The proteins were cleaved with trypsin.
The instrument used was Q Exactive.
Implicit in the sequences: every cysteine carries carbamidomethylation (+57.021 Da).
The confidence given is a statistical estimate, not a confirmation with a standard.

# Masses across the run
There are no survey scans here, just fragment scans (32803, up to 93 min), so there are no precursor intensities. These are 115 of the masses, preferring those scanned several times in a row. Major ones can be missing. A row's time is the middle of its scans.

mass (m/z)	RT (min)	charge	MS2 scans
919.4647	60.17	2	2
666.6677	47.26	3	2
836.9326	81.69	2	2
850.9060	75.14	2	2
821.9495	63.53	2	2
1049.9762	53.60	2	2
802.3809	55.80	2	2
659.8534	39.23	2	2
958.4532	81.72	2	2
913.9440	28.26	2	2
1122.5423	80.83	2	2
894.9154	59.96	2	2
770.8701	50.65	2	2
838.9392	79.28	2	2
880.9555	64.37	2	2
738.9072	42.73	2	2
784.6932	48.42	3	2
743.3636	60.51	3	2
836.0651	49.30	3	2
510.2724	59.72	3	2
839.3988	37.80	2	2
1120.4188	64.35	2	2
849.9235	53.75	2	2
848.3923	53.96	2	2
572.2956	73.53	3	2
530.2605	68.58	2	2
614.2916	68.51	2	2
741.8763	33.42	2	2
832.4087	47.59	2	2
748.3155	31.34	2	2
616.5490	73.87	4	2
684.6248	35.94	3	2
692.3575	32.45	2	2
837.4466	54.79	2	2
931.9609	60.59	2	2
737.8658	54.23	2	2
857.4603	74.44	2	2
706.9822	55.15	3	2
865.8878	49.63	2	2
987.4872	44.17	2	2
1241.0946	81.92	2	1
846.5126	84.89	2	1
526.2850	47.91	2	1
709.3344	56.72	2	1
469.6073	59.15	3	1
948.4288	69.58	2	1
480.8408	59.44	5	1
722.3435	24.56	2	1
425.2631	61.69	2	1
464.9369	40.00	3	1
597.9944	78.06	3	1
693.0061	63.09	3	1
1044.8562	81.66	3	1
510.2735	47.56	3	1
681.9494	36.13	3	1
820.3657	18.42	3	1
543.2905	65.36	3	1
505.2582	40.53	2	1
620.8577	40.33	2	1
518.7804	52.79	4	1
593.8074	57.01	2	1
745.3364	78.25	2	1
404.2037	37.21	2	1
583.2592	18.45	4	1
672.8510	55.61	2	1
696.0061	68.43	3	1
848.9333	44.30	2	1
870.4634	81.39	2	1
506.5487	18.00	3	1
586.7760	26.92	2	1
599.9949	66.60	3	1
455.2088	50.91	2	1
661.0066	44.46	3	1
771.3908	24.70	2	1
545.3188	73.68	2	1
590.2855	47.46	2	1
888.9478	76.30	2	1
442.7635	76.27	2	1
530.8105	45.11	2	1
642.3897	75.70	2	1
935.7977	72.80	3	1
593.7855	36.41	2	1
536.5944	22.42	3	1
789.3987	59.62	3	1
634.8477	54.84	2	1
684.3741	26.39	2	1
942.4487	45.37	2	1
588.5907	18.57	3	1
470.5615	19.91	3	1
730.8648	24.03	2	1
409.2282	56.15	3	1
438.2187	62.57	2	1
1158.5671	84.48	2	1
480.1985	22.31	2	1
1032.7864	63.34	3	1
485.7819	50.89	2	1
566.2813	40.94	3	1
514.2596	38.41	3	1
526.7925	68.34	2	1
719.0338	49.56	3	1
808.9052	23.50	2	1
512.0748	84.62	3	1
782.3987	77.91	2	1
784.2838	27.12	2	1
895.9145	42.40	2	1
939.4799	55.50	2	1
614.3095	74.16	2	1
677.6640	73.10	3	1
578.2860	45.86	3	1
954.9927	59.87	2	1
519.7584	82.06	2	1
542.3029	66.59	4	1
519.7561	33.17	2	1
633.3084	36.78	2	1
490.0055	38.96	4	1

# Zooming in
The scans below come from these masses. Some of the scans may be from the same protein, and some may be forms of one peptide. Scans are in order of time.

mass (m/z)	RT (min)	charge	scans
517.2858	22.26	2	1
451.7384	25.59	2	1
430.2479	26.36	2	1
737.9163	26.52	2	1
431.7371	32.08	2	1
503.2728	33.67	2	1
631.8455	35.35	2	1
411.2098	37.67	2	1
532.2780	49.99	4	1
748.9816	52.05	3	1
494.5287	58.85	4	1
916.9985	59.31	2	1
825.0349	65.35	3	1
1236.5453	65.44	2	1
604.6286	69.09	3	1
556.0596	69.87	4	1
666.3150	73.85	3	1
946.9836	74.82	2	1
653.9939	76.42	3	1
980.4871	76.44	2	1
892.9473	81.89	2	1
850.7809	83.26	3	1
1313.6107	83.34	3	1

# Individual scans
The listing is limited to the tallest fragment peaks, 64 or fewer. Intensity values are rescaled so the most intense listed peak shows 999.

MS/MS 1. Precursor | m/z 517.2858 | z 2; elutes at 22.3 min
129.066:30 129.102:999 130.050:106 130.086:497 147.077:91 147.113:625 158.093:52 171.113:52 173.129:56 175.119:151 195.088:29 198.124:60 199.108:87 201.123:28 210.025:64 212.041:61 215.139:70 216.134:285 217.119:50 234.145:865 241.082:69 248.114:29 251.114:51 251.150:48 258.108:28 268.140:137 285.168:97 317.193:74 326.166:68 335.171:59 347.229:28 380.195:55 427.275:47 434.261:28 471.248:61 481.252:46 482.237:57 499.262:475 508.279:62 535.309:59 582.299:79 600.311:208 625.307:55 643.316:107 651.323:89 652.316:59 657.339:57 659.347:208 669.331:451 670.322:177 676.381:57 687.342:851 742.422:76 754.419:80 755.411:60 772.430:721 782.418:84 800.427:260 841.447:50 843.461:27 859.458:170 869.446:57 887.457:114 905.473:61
Ion assignments:
- y(1), 147.113
- y(2), 234.145
- y(3), 347.229
- y(4), 434.261
- y(5), 535.309
- b(2), 285.168
- b(4), 499.262
- b(5), 600.311
- b(6), 687.342
- b(7), 800.427
- b(8), 887.457
- y(1)-H2O, 129.102
- y(1)-NH3, 130.086
- y(2)-H2O, 216.134
- y(2)-NH3, 217.119
- b(2)-NH3, 268.140
- b(4)-H2O, 481.252
- b(4)-NH3, 482.237
- b(5)-H2O, 582.299
- b(6)-H2O, 669.331
- b(6)-NH3, 670.322
- b(6)-H2O^2, 335.171
- b(7)-H2O, 782.418
- b(8)-H2O, 869.446
- a(6), 659.347
- a(7), 772.430
- a(8), 859.458
- precursor-H2O^2, 508.279
- int(SI-CO), 173.129
- int(SI), 201.123
Possible identities:
#1 QRVDTSISK (99%)

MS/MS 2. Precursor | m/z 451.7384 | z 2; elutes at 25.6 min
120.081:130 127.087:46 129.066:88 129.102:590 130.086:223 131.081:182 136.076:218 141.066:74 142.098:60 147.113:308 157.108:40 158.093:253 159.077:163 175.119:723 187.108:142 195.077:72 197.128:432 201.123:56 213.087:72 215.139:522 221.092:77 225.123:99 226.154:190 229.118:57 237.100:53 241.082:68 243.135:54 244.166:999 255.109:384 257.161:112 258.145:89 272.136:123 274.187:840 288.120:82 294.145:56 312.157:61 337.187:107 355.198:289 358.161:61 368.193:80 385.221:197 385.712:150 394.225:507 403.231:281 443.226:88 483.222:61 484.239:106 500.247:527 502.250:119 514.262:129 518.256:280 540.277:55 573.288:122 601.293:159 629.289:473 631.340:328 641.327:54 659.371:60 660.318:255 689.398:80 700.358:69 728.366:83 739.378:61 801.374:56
Ion assignments:
- y(1), 175.119
- y(2), 274.187
- y(3), 403.231
- y(4), 518.256
- y(5), 631.340
- y(6)^2, 394.225
- b(2), 272.136
- b(3), 385.221
- b(4), 500.247
- b(5), 629.289
- y(1)-H2O, 157.108
- y(1)-NH3, 158.093
- y(2)-NH3, 257.161
- y(6)-NH3^2, 385.712
- b(2)-NH3, 255.109
- b(3)-NH3, 368.193
- b(4)-NH3, 483.222
- a(5), 601.293
- precursor-NH3^2, 443.226
- int(LD-CO), 201.123
- int(LD), 229.118
- int(LDE), 358.161
- int(RLDE), 514.262
Possible identities:
#1 DRLDEVR (85%)

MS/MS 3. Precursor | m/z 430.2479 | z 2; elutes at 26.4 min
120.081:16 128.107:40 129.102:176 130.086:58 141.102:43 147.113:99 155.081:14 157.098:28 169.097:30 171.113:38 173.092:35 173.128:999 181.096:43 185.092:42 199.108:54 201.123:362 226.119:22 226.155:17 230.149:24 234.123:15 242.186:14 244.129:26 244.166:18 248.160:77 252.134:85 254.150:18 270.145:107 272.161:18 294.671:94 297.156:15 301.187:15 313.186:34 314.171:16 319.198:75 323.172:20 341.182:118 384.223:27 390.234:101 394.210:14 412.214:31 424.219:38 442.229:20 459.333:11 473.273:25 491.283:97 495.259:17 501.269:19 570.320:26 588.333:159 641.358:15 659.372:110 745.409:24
Ion assignments:
- y(1), 147.113
- y(2), 248.160
- y(3), 319.198
- y(4), 390.234
- y(5), 491.283
- y(6), 588.333
- y(6)^2, 294.671
- y(7), 659.372
- b(2), 201.123
- b(3), 272.161
- y(1)-H2O, 129.102
- y(1)-NH3, 130.086
- y(2)-H2O, 230.149
- y(3)-H2O, 301.187
- y(5)-H2O, 473.273
- y(6)-H2O, 570.320
- y(7)-H2O, 641.358
- b(3)-H2O, 254.150
- a(2), 173.128
- a(3), 244.166
- int(AP-CO), 141.102
- int(TA-H2O), 155.081
- int(AP), 169.097
- int(PT-CO), 171.113
- int(TA), 173.092
- int(PT-H2O), 181.096
- int(PT), 199.108
- int(TAA-H2O), 226.119
- int(TAA), 244.129
- int(APT-H2O), 252.134
- int(APT), 270.145
- int(APTA), 341.182
- int(PTAAT), 442.229
Possible identities:
#1 SLAPTAATK (99%)

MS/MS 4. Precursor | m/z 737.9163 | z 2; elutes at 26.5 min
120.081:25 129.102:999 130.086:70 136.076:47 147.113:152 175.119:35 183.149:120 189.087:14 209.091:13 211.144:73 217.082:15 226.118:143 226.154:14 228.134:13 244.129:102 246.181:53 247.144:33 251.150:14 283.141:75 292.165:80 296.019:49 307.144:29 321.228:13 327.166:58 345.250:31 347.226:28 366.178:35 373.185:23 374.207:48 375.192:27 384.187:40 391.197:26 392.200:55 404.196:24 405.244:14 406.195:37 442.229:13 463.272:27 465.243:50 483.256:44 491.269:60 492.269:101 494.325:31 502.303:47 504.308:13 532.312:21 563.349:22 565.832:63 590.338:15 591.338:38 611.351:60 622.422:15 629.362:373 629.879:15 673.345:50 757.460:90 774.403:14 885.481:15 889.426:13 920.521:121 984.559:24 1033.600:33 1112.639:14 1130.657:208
Ion assignments:
- y(1), 147.113
- y(2), 246.181
- y(3), 347.226
- y(5), 532.312
- y(6), 629.362
- y(7), 757.460
- y(8), 920.521
- y(9), 1033.600
- y(10), 1130.657
- y(10)^2, 565.832
- y(11)^2, 629.879
- b(2), 217.082
- b(4), 442.229
- y(1)-H2O, 129.102
- y(1)-NH3, 130.086
- y(6)-H2O, 611.351
- y(10)-H2O, 1112.639
- b(3)-H2O, 327.166
- a(2), 189.087
- int(PGQ), 283.141
- int(PIY), 374.207
- int(PGQT), 384.187
- int(PGQTV), 483.256
- int(KPIY), 502.303
- imm. Y, 136.076
Possible identities:
#1 TDKPIYKPGQTVK (99%)

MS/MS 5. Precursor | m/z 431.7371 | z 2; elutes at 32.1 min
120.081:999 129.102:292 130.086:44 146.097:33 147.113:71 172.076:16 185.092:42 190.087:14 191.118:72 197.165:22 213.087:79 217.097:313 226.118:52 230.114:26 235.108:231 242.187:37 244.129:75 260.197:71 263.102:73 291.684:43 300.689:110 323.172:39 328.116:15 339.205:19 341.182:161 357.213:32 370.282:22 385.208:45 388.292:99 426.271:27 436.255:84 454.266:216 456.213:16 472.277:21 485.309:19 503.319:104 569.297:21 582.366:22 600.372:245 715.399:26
Ion assignments:
- y(1), 147.113
- y(2), 260.197
- y(3), 388.292
- y(4), 503.319
- y(5), 600.372
- y(5)^2, 300.689
- y(6), 715.399
- b(2), 263.102
- y(1)-H2O, 129.102
- y(1)-NH3, 130.086
- y(2)-H2O, 242.187
- y(3)-H2O, 370.282
- y(4)-H2O, 485.309
- y(5)-H2O, 582.366
- y(5)-H2O^2, 291.684
- a(2), 235.108
- int(DP-CO), 185.092
- int(DP), 213.087
- int(DK), 244.129
- int(DPD), 328.116
- int(PDK), 341.182
- int(DKL), 357.213
- int(PDKL), 454.266
- imm. F, 120.081
Possible identities:
#1 FDPDKLK (99%)

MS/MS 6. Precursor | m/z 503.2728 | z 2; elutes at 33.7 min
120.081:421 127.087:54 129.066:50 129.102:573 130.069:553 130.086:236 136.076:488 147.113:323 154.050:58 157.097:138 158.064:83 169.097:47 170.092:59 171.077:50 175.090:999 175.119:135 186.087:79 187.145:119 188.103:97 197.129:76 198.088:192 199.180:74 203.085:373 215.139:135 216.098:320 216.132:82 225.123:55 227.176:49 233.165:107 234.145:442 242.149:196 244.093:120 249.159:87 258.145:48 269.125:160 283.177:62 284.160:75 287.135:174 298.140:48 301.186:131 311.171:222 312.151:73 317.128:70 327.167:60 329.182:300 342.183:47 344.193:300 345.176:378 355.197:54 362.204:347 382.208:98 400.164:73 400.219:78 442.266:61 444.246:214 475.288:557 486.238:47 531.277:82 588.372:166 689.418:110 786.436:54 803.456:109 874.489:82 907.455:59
Ion assignments:
- y(1), 147.113
- y(2), 234.145
- y(3), 362.204
- y(4), 475.288
- y(5), 588.372
- y(6), 689.418
- y(7), 803.456
- b(2), 203.085
- b(3), 317.128
- y(1)-H2O, 129.102
- y(1)-NH3, 130.086
- y(2)-H2O, 216.132
- y(3)-H2O, 344.193
- y(3)-NH3, 345.176
- y(7)-NH3, 786.436
- b(4)-H2O, 400.164
- a(2), 175.090
- int(AN), 186.087
- int(TI-CO), 187.145
- int(NT-CO), 188.103
- int(TI-H2O), 197.129
- int(NT-H2O), 198.088
- int(II-CO), 199.180
- int(TI), 215.139
- int(NT), 216.098
- int(II), 227.176
- int(IQ), 242.149
- int(ANT-H2O), 269.125
- int(ANT), 287.135
- int(NTI-H2O), 311.171
- int(NTI), 329.182
- int(ANTI), 400.219
- int(NTII), 442.266
Possible identities:
#1 MANTIIQSK (99%)

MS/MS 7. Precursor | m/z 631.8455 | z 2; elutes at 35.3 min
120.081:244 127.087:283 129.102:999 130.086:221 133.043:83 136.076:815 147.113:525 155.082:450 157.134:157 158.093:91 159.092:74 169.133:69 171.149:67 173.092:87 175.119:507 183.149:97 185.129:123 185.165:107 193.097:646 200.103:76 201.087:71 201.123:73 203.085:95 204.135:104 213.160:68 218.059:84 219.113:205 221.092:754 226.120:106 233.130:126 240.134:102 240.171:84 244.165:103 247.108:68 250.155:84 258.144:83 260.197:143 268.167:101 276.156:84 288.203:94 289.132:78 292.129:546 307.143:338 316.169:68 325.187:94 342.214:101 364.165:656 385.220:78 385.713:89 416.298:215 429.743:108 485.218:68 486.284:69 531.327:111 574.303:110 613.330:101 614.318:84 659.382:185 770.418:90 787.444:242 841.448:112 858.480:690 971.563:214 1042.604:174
Ion assignments:
- y(1), 175.119
- y(2), 288.203
- y(3), 416.298
- y(4), 531.327
- y(5), 659.382
- y(6), 787.444
- y(7), 858.480
- y(7)^2, 429.743
- y(8), 971.563
- y(8)^2, 486.284
- y(9), 1042.604
- b(2), 221.092
- b(3), 292.129
- y(1)-NH3, 158.093
- y(6)-NH3, 770.418
- y(6)-H2O^2, 385.220
- y(6)-NH3^2, 385.713
- y(7)-NH3, 841.448
- a(2), 193.097
- int(AL-CO), 157.134
- int(AL), 185.129
- int(AQ), 200.103
- imm. Y, 136.076
Possible identities:
#1 GYALAQQDKLR (99%)

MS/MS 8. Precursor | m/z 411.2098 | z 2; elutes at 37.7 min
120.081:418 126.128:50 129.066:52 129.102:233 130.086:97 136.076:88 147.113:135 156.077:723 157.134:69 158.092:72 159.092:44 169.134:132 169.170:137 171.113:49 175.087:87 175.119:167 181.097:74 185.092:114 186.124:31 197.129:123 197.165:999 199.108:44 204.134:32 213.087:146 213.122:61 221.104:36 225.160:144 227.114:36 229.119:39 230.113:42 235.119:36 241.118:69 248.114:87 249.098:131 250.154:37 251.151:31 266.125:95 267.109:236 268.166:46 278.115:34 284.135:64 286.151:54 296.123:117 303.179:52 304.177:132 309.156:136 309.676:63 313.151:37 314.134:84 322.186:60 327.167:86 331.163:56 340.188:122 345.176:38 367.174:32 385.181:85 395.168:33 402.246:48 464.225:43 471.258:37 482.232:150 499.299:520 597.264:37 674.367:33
Ion assignments:
- y(1), 156.077
- y(2), 284.135
- y(3), 385.181
- y(4), 482.232
- y(5), 597.264
- b(2), 225.160
- b(3), 340.188
- y(2)-H2O, 266.125
- y(2)-NH3, 267.109
- y(3)-H2O, 367.174
- y(4)-H2O, 464.225
- a(2), 197.165
- int(DPT-H2O), 296.123
- int(PTQ-H2O), 309.156
- int(DPT), 314.134
- int(PTQ), 327.167
Possible identities:
#1 [Delta:H(2)C(2)]-VVDPTQH (90%)

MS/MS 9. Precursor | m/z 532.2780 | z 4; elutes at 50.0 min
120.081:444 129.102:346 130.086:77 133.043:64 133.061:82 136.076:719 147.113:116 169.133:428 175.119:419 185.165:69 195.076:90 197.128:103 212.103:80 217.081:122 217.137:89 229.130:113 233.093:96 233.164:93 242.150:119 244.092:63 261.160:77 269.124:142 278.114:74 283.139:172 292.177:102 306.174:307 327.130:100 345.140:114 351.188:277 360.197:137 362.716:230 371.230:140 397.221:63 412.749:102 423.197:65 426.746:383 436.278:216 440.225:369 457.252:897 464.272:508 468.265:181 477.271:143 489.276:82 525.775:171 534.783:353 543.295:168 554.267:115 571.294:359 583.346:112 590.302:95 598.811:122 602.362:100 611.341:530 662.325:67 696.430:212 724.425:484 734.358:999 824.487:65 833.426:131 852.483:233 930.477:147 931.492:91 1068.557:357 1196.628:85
Ion assignments:
- y(1), 175.119
- y(3), 360.197
- y(4), 457.252
- y(4)^2, 229.130
- y(5), 571.294
- y(6), 734.358
- y(7), 833.426
- y(8), 930.477
- b(3), 351.188
- b(4), 464.272
- b(5), 611.341
- b(5)^2, 306.174
- b(6), 724.425
- b(6)^2, 362.716
- b(7), 852.483
- b(7)^2, 426.746
- b(8)^2, 477.271
- b(9), 1068.557
- b(9)^2, 534.783
- b(10)^2, 598.811
- y(4)-NH3, 440.225
- y(5)-NH3, 554.267
- b(8)-H2O^2, 468.265
- b(9)-H2O^2, 525.775
- b(10)-NH3^2, 590.302
- a(4), 436.278
- a(5), 583.346
- a(6), 696.430
- a(7), 824.487
- int(PV-CO), 169.133
- int(PV), 197.128
- int(NP), 212.103
- int(TD), 217.081
- int(IF-CO), 233.164
- int(LQ), 242.150
- int(DQ), 244.092
- int(IF), 261.160
- int(NPG), 269.124
- int(YN), 278.114
- int(PGQ), 283.139
- int(QTD-H2O), 327.130
- int(QTD), 345.140
- imm. F, 120.081
- imm. Y, 136.076
Possible identities:
#1 RGHIFLQTDQPVYNPGQR (99%)

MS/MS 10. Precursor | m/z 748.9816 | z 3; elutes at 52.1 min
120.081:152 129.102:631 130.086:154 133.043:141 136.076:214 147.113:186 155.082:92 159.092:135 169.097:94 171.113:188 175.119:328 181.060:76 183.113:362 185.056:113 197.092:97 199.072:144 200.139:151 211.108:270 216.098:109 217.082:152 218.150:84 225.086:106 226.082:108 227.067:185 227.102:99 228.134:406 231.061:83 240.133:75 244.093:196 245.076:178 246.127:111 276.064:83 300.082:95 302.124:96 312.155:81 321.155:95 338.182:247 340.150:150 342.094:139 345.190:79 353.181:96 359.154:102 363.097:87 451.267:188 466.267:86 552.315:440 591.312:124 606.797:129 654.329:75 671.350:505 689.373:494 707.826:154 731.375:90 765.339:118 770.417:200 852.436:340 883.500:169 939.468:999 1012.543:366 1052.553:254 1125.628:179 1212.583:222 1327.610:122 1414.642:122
Ion assignments:
- y(1), 175.119
- y(2), 338.182
- y(3), 451.267
- y(4), 552.315
- y(5), 689.373
- y(5)^2, 345.190
- y(6), 852.436
- y(7), 939.468
- y(8), 1052.553
- y(9), 1212.583
- y(9)^2, 606.797
- y(10), 1327.610
- y(11), 1414.642
- y(11)^2, 707.826
- y(12)^2, 765.339
- b(2), 228.134
- y(2)-NH3, 321.155
- b(2)-NH3, 211.108
- b(3)-NH3, 340.150
- a(2), 200.139
- int(NE-CO), 216.098
- int(ED-CO), 217.082
- int(NE-H2O), 226.082
- int(ED-H2O), 227.067
- int(DD), 231.061
- int(NE), 244.093
- int(ED), 245.076
- int(DC), 276.064
- int(SDC), 363.097
- imm. C(cam), 133.043
- imm. Y, 136.076
Possible identities:
#1 LNEDEDDSDCISYHTIYR (99%)

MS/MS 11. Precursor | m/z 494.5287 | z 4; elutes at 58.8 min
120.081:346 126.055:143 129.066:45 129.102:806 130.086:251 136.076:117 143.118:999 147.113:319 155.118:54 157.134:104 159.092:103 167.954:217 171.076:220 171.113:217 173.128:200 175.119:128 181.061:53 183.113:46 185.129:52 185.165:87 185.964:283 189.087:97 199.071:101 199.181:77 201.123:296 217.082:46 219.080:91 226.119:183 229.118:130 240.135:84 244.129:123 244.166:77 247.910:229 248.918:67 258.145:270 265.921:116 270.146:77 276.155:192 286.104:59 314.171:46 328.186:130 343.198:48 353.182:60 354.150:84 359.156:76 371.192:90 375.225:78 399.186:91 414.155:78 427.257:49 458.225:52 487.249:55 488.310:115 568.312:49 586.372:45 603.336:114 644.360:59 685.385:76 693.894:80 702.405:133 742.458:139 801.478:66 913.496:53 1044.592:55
Ion assignments:
- y(1), 147.113
- y(2), 276.155
- y(3), 375.225
- y(4), 488.310
- b(3), 314.171
- y(1)-H2O, 129.102
- y(1)-NH3, 130.086
- y(2)-H2O, 258.145
- imm. F, 120.081
Possible identities:
#1 EAIQRFDNLRMLIVEK (75%)

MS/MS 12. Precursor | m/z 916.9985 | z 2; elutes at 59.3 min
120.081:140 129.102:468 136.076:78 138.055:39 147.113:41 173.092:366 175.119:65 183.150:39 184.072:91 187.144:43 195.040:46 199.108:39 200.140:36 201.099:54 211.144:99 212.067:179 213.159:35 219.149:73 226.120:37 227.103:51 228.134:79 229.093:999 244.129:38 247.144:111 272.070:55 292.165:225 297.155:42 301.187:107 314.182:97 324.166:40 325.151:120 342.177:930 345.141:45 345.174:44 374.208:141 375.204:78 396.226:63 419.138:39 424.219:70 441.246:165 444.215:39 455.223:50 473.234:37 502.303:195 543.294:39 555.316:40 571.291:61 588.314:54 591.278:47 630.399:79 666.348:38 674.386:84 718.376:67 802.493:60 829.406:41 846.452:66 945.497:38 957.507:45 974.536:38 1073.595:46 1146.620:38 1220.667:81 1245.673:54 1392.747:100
Ion assignments:
- y(2), 173.092
- y(3), 301.187
- y(6), 674.386
- y(10), 1146.620
- y(11), 1245.673
- y(12), 1392.747
- b(2), 229.093
- b(3), 342.177
- b(4), 441.246
- b(5), 588.314
- b(2)-NH3, 212.067
- b(3)-H2O, 324.166
- b(3)-NH3, 325.151
- b(4)-NH3, 424.219
- b(5)-NH3, 571.291
- a(2), 201.099
- a(3), 314.182
- int(PI-CO), 183.150
- int(NL-CO), 200.140
- int(PI), 211.144
- int(LV), 213.159
- int(VF-CO), 219.149
- int(NL), 228.134
- int(DK), 244.129
- int(VF), 247.144
- int(YK), 292.165
- int(QTD), 345.141
- int(TDK), 345.174
- int(PIY), 374.208
- int(FVQ), 375.204
- int(QTDK), 473.234
- int(KPIY), 502.303
- imm. F, 120.081
- imm. Y, 136.076
Possible identities:
#1 NNLVFVQTDKPIYKPG (99%)

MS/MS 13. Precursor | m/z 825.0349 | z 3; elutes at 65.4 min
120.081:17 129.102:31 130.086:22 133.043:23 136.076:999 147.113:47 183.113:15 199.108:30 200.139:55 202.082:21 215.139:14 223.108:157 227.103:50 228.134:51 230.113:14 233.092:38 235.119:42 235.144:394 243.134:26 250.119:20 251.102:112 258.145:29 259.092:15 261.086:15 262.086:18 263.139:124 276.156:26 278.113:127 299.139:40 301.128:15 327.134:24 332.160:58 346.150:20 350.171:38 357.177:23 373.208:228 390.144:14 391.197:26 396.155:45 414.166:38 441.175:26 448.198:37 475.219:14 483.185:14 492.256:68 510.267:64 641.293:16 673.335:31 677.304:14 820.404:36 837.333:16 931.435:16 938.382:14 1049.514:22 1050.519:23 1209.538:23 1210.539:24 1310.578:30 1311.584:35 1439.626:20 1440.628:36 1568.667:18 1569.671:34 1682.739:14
Ion assignments:
- y(1), 147.113
- y(2), 276.156
- y(3), 373.208
- y(4), 510.267
- y(5), 673.335
- y(6), 820.404
- y(8), 1049.514
- y(9), 1209.538
- y(10), 1310.578
- y(11), 1439.626
- y(12), 1568.667
- b(2), 263.139
- b(3), 350.171
- y(1)-H2O, 129.102
- y(1)-NH3, 130.086
- y(2)-H2O, 258.145
- y(4)-H2O, 492.256
- y(7)-NH3, 931.435
- b(3)-H2O, 332.160
- a(2), 235.144
- int(PE-CO), 199.108
- int(NL-CO), 200.139
- int(LE-CO), 215.139
- int(YS-CO), 223.108
- int(PE), 227.103
- int(NL), 228.134
- int(TQ), 230.113
- int(YS-H2O), 233.092
- int(HP), 235.119
- int(LE), 243.134
- int(YN-CO), 250.119
- int(YS), 251.102
- int(EE), 259.092
- int(TC), 262.086
- int(YN), 278.113
- int(YY-CO), 299.139
- int(YH), 301.128
- int(YY), 327.134
- int(NLE), 357.177
- int(CTQ), 390.144
- int(YNL), 391.197
- int(YSY-H2O), 396.155
- int(YSY), 414.166
- int(YYN), 441.175
- int(FYH), 448.198
- imm. F, 120.081
- imm. C(cam), 133.043
- imm. Y, 136.076
- y(8)+i, 1050.519
- y(9)+i, 1210.539
- y(10)+i, 1311.584
- y(11)+i, 1440.628
- y(12)+i, 1569.671
Possible identities:
#1 VYSYYNLEETCTQFYHPEK via the M+2 peak (98%)

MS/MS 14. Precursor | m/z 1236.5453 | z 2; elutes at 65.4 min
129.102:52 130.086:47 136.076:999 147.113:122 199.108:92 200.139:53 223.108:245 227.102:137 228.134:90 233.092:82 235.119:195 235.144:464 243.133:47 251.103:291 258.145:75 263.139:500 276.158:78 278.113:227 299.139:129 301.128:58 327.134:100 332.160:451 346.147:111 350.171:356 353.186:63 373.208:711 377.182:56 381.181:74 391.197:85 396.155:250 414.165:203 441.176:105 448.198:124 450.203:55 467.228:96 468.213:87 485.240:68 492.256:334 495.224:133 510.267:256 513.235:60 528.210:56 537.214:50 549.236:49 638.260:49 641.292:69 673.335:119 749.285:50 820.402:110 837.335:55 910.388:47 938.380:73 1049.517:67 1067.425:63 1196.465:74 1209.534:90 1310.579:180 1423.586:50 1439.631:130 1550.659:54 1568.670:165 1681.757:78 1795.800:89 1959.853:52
Ion assignments:
- y(1), 147.113
- y(2), 276.158
- y(3), 373.208
- y(4), 510.267
- y(5), 673.335
- y(6), 820.402
- y(8), 1049.517
- y(9), 1209.534
- y(10), 1310.579
- y(11), 1439.631
- y(12), 1568.670
- y(13), 1681.757
- y(14), 1795.800
- b(2), 263.139
- b(3), 350.171
- b(4), 513.235
- y(1)-H2O, 129.102
- y(1)-NH3, 130.086
- y(2)-H2O, 258.145
- y(4)-H2O, 492.256
- y(12)-H2O, 1550.659
- b(3)-H2O, 332.160
- b(4)-H2O, 495.224
- a(2), 235.144
- a(4), 485.240
- int(PE-CO), 199.108
- int(NL-CO), 200.139
- int(YS-CO), 223.108
- int(PE), 227.102
- int(NL), 228.134
- int(YS-H2O), 233.092
- int(HP), 235.119
- int(LE), 243.133
- int(YS), 251.103
- int(YN), 278.113
- int(YY-CO), 299.139
- int(YH), 301.128
- int(YY), 327.134
- int(TQF), 377.182
- int(YNL), 391.197
- int(YSY-H2O), 396.155
- int(YSY), 414.165
- int(YYN), 441.176
- int(FYH), 448.198
- int(SYYN), 528.210
- int(CTQF), 537.214
- imm. Y, 136.076
Possible identities:
#1 VYSYYNLEETCTQFYHPEK via the M+1 peak (95%)

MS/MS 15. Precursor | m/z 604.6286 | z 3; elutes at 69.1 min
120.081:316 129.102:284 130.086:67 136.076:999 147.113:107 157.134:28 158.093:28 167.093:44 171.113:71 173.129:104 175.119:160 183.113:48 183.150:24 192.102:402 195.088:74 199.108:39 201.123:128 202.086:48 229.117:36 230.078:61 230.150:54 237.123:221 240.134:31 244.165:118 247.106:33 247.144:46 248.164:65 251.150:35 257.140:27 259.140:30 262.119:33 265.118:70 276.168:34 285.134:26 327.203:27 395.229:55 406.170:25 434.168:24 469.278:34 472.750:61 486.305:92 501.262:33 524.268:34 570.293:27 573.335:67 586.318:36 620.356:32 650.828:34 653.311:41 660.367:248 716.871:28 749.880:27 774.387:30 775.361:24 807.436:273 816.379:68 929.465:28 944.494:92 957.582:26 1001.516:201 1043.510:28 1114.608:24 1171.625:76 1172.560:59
Ion assignments:
- y(1), 175.119
- y(2), 276.168
- y(4), 486.305
- y(5), 573.335
- y(6), 660.367
- y(7), 807.436
- y(8), 944.494
- y(8)^2, 472.750
- y(9), 1001.516
- y(9)^2, 501.262
- y(10), 1114.608
- y(11), 1171.625
- y(11)^2, 586.318
- y(14)^2, 716.871
- y(15)^2, 774.387
- b(2), 265.118
- y(1)-NH3, 158.093
- y(2)-NH3, 259.140
- y(4)-NH3, 469.278
- b(2)-H2O, 247.106
- a(2), 237.123
- int(GH-CO), 167.093
- int(GL), 171.113
- int(GH), 195.088
- int(DGG), 230.078
- int(HF-CO), 257.140
- int(GGF), 262.119
- int(HF), 285.134
- imm. F, 120.081
- imm. Y, 136.076
Possible identities:
#1 YTDGGFGLGHFSSPLTR (99%)

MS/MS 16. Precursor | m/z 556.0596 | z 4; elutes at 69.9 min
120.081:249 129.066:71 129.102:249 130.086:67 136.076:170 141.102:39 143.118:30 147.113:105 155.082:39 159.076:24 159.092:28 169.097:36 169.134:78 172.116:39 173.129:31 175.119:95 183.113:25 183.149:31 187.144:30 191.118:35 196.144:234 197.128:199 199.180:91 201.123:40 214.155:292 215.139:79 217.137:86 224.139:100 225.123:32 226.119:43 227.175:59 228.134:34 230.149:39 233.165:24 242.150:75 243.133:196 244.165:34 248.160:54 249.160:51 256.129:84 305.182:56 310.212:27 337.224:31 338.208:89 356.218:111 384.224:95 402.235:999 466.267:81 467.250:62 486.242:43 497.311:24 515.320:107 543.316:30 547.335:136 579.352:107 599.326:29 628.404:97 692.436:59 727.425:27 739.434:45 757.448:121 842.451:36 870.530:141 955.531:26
Ion assignments:
- y(1), 175.119
- y(4), 486.242
- y(5), 599.326
- y(6), 727.425
- y(7), 842.451
- y(8), 955.531
- a(2), 191.118
- imm. F, 120.081
- imm. Y, 136.076
Possible identities:
#1 AFSNKNTLIIYLDKISHSR via the M+1 peak (85%)

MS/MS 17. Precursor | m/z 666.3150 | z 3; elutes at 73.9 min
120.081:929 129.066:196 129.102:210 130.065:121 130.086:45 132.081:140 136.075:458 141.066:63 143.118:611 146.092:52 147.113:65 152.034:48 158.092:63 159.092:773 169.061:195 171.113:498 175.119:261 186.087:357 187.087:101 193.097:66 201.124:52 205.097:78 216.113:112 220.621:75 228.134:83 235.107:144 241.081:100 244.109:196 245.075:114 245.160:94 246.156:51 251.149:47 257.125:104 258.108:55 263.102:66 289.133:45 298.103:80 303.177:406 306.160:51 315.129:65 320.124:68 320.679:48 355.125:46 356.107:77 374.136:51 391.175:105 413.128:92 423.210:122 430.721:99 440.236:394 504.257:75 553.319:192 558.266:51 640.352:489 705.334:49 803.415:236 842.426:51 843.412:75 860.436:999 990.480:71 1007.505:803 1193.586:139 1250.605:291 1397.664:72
Ion assignments:
- y(1), 175.119
- y(2), 246.156
- y(3), 303.177
- y(4), 440.236
- y(4)^2, 220.621
- y(5), 553.319
- y(6), 640.352
- y(6)^2, 320.679
- y(7), 803.415
- y(8), 860.436
- y(8)^2, 430.721
- y(9), 1007.505
- y(9)^2, 504.257
- y(10), 1193.586
- y(11), 1250.605
- y(12), 1397.664
- b(2), 171.113
- b(3), 228.134
- y(1)-NH3, 158.092
- y(4)-NH3, 423.210
- y(8)-H2O, 842.426
- y(8)-NH3, 843.412
- y(9)-NH3, 990.480
- a(2), 143.118
- int(AG), 129.066
- int(GQ), 186.087
- int(SL), 201.124
- int(FG), 205.097
- int(GW-CO), 216.113
- int(DF-CO), 235.107
- int(GW), 244.109
- int(ED), 245.075
- int(LH), 251.149
- int(AGQ), 257.125
- int(QE), 258.108
- int(DF), 263.102
- int(GQE), 315.129
- int(DFG), 320.124
- int(FGW), 391.175
- imm. F, 120.081
- imm. Y, 136.075
- imm. W, 159.092
Possible identities:
#1 VAGQEDFGWFGYSLHGAR (99%)

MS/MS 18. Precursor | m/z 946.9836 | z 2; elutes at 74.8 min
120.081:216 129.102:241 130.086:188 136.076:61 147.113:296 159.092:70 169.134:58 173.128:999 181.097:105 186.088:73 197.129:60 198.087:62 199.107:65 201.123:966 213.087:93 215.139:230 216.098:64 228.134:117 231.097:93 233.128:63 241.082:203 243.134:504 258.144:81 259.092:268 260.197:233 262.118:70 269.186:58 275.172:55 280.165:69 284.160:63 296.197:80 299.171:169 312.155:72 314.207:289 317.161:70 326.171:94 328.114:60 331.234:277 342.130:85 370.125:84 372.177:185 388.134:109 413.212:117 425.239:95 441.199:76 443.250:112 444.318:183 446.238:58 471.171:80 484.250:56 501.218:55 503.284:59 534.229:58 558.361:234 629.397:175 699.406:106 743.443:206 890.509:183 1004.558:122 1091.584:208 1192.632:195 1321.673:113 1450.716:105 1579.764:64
Ion assignments:
- y(1), 147.113
- y(2), 260.197
- y(3), 331.234
- y(4), 444.318
- y(5), 558.361
- y(6), 629.397
- y(7), 743.443
- y(8), 890.509
- y(9), 1004.558
- y(10), 1091.584
- y(11), 1192.632
- y(12), 1321.673
- y(13), 1450.716
- y(14), 1579.764
- b(2), 201.123
- b(3), 314.207
- b(4), 443.250
- y(1)-H2O, 129.102
- y(1)-NH3, 130.086
- b(3)-H2O, 296.197
- b(4)-H2O, 425.239
- a(2), 173.128
- int(NA), 186.088
- int(ET-H2O), 213.087
- int(IE-CO), 215.139
- int(NL), 228.134
- int(ET), 231.097
- int(EE-H2O), 241.082
- int(IE), 243.134
- int(EE), 259.092
- int(NF), 262.118
- int(ANL), 299.171
- int(EEE-H2O), 370.125
- int(IEE), 372.177
- int(EEE), 388.134
- int(NANL), 413.212
- int(IEEE), 501.218
- imm. F, 120.081
Possible identities:
#1 SIIEEETSNFNANLALK (99%)

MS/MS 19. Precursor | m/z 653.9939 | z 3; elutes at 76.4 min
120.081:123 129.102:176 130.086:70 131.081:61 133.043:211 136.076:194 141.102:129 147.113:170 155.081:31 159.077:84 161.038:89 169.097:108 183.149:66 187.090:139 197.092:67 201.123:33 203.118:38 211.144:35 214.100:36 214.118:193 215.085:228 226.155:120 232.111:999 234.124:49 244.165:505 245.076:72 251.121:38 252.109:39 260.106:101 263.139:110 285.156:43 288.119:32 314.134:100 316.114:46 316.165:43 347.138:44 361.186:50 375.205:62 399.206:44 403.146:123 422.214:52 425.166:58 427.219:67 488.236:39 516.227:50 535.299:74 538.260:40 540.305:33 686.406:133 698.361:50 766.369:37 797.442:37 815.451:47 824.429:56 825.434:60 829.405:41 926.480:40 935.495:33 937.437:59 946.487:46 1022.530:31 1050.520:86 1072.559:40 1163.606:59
Ion assignments:
- y(1), 147.113
- y(2), 244.165
- y(3), 375.205
- y(8), 935.495
- y(9), 1072.559
- b(2), 260.106
- b(3), 347.138
- y(1)-H2O, 129.102
- y(1)-NH3, 130.086
- y(2)-H2O, 226.155
- a(1), 133.043
- a(2), 232.111
- int(SA-CO), 131.081
- int(SA), 159.077
- int(ED), 245.076
- int(HN), 252.109
- int(NGL), 285.156
- int(SAE), 288.119
- int(AED), 316.114
- int(SAED), 403.146
- int(IHNG), 422.214
- imm. Y, 136.076
Possible identities:
#1 CVSAEDIIHNGLIYMPK (99%)

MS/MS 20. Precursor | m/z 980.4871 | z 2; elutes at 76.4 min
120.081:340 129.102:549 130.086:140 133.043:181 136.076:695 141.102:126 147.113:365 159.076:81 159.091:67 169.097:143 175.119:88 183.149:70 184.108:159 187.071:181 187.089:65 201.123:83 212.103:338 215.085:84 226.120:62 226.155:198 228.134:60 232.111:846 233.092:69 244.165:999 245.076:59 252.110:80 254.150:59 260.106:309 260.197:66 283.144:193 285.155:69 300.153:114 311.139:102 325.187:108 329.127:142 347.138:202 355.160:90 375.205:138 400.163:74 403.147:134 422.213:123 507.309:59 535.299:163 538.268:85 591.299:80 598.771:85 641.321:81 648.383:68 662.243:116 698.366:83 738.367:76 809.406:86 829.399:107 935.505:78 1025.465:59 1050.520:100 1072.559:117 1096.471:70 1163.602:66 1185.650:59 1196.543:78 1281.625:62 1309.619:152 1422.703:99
Same neutral mass as scan 19, in a different charge state and at about the same time. Recurring here: scan 19's b(2), b(3), y(1), y(2), y(3), y(8) and y(9).
Ion assignments:
- y(1), 147.113
- y(2), 244.165
- y(3), 375.205
- y(4), 538.268
- y(8), 935.505
- y(9), 1072.559
- y(10), 1185.650
- b(2), 260.106
- b(3), 347.138
- b(6), 662.243
- b(9), 1025.465
- b(11), 1196.543
- b(11)^2, 598.771
- b(12), 1309.619
- b(13), 1422.703
- y(1)-H2O, 129.102
- y(1)-NH3, 130.086
- y(2)-H2O, 226.155
- b(3)-H2O, 329.127
- b(4)-H2O, 400.163
- a(1), 133.043
- a(2), 232.111
- a(12), 1281.625
- int(SA), 159.076
- int(ED), 245.076
- int(HN), 252.110
- int(NGL), 285.155
- int(SAED), 403.147
- int(IHNG), 422.213
- imm. Y, 136.076
Possible identities:
#1 CVSAEDIIHNGLIYMPK (99%)

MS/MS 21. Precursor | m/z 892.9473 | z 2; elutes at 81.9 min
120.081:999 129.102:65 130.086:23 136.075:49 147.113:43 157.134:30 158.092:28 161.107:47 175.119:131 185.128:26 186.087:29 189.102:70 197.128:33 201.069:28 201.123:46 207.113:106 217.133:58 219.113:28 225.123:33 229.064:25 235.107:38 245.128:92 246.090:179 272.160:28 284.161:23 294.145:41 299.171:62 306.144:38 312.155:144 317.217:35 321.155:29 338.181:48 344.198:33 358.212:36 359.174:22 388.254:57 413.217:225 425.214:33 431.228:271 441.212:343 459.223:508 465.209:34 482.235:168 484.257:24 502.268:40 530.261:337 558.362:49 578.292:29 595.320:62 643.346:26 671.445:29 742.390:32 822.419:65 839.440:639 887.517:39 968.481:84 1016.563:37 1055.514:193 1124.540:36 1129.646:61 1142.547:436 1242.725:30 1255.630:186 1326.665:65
Ion assignments:
- y(1), 175.119
- y(2), 338.181
- y(3), 425.214
- y(4), 482.235
- y(5), 595.320
- y(6), 742.390
- y(7), 839.440
- y(8), 968.481
- y(9), 1055.514
- y(10), 1142.547
- y(11), 1255.630
- y(12), 1326.665
- b(2), 225.123
- b(3), 312.155
- b(4), 459.223
- b(5), 530.261
- b(6), 643.346
- y(1)-NH3, 158.092
- y(2)-NH3, 321.155
- y(4)-NH3, 465.209
- y(5)-NH3, 578.292
- y(7)-NH3, 822.419
- y(10)-H2O, 1124.540
- b(2)-H2O, 207.113
- b(3)-H2O, 294.145
- b(4)-H2O, 441.212
- a(2), 197.128
- a(3), 284.161
- a(4), 431.228
- a(5), 502.268
- int(AL-CO), 157.134
- int(AL), 185.128
- int(LS), 201.123
- int(PF-CO), 217.133
- int(FA), 219.113
- int(SF), 235.107
- int(PF), 245.128
- int(ALS), 272.160
- int(SFA), 306.144
- int(PFL), 358.212
- imm. F, 120.081
- imm. Y, 136.075
Possible identities:
#1 [Gln->pyro-Glu]-QLSFALSSEPFLGSYR (99%)
Likely interfering peptide: MNIGQILESELGLAGLK (2+, m/z 893.49): y(1) 147.113, b(2) 246.090, y(3) 317.217, b(3) 359.174, y(4) 388.254, y(6) 558.362, y(7) 671.445, y(9) 887.517, y(10) 1016.563, y(11) 1129.646, y(12) 1242.725

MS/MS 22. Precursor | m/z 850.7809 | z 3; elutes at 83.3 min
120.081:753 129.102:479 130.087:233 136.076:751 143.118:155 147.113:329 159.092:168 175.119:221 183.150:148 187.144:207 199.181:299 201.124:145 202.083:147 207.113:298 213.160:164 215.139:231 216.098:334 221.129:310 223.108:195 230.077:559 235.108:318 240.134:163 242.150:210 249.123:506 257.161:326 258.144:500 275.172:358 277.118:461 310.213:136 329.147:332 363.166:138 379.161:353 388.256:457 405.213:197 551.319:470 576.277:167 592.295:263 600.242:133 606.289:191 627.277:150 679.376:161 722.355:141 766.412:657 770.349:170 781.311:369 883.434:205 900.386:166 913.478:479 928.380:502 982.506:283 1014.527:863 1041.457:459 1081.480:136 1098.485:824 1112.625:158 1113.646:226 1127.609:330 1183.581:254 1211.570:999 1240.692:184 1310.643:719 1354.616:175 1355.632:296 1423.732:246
Ion assignments:
- y(1), 147.113
- y(2), 275.172
- y(3), 388.256
- y(4), 551.319
- y(5), 679.376
- y(6), 766.412
- y(7), 913.478
- y(8), 1014.527
- y(9), 1127.609
- y(10), 1240.692
- b(2), 230.077
- b(3), 329.147
- b(7), 781.311
- b(8), 928.380
- b(9), 1041.457
- b(10), 1098.485
- b(11), 1211.570
- b(11)^2, 606.289
- b(12), 1310.643
- b(13), 1423.732
- y(1)-H2O, 129.102
- y(1)-NH3, 130.087
- y(2)-H2O, 257.161
- y(2)-NH3, 258.144
- a(2), 202.083
- a(8), 900.386
- a(11), 1183.581
- int(IT-CO), 187.144
- int(FS-CO), 207.113
- int(LV), 213.160
- int(IT), 215.139
- int(SQ), 216.098
- int(TF-CO), 221.129
- int(FS), 235.108
- int(LQ), 242.150
- int(TF), 249.123
- int(FSQ), 363.166
- int(SQY), 379.161
- int(QYL), 405.213
- imm. F, 120.081
- imm. Y, 136.076
Possible identities:
#1 NDVGEEHFIGLVLITFSQYLQK (99%)

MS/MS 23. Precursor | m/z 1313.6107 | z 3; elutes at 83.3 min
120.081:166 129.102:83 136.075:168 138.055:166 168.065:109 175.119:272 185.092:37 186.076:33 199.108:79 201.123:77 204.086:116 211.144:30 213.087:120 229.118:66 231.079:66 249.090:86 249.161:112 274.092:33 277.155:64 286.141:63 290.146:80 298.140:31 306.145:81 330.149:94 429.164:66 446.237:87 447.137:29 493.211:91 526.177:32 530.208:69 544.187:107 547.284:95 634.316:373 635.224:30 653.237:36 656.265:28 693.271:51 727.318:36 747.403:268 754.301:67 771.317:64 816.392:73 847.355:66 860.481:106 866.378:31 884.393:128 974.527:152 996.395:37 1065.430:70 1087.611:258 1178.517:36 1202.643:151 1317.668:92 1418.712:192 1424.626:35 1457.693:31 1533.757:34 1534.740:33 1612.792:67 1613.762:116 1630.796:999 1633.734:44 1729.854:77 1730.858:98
Ion assignments:
- y(1), 175.119
- y(2), 290.146
- y(4), 446.237
- y(5), 547.284
- y(6), 634.316
- y(7), 747.403
- y(8), 860.481
- y(9), 974.527
- y(10), 1087.611
- y(11), 1202.643
- y(12), 1317.668
- y(13), 1418.712
- y(15), 1630.796
- y(16), 1729.854
- b(2), 277.155
- b(6), 693.271
- b(9), 996.395
- b(13), 1424.626
- y(15)-H2O, 1612.792
- y(15)-NH3, 1613.762
- b(8)-H2O, 847.355
- b(10)-H2O, 1065.430
- a(2), 249.161
- int(PD-CO), 185.092
- int(SI), 201.123
- int(PD), 213.087
- int(LD), 229.118
- int(M[Oxidation]T-H2O), 231.079
- int(M[Oxidation]T), 249.090
- int(LGD), 286.141
- int(TGF), 306.145
- int(PDTD), 429.164
- int(DTDD), 447.137
- int(PDTDD), 544.187
- imm. F, 120.081
- imm. Y, 136.075
- y(16)+i, 1730.858
Possible identities:
#1 YLGDEDATMSILDISMM[Oxidation]TGFVPDTDDLNLLSTGVDR via the M+2 peak (50%)
#2 YLGDEDATMSILDISM[Oxidation]MTGFVPDTDDLNLLSTGVDR via the M+2 peak (45%)

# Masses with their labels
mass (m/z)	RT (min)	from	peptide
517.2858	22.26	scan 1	QRVDTSISK
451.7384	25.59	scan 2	DRLDEVR
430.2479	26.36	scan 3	SLAPTAATK
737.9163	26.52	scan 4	TDKPIYKPGQTVK
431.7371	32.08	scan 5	FDPDKLK
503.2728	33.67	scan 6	MANTIIQSK
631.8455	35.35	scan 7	GYALAQQDKLR
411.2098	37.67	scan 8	[Delta:H(2)C(2)]-VVDPTQH
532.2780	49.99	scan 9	RGHIFLQTDQPVYNPGQR
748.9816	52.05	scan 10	LNEDEDDSDCISYHTIYR
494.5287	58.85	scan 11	EAIQRFDNLRMLIVEK (uncertain)
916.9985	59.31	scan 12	NNLVFVQTDKPIYKPG
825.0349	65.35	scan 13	VYSYYNLEETCTQFYHPEK via the M+2 peak
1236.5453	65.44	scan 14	VYSYYNLEETCTQFYHPEK via the M+1 peak
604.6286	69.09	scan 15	YTDGGFGLGHFSSPLTR
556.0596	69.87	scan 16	AFSNKNTLIIYLDKISHSR via the M+1 peak
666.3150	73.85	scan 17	VAGQEDFGWFGYSLHGAR
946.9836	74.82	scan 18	SIIEEETSNFNANLALK
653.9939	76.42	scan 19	CVSAEDIIHNGLIYMPK
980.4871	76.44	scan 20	CVSAEDIIHNGLIYMPK
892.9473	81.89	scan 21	[Gln->pyro-Glu]-QLSFALSSEPFLGSYR
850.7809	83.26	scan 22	NDVGEEHFIGLVLITFSQYLQK
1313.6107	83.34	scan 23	YLGDEDATMSILDISMM[Oxidation]TGFVPDTDDLNLLSTGVDR via the M+2 peak (site uncertain)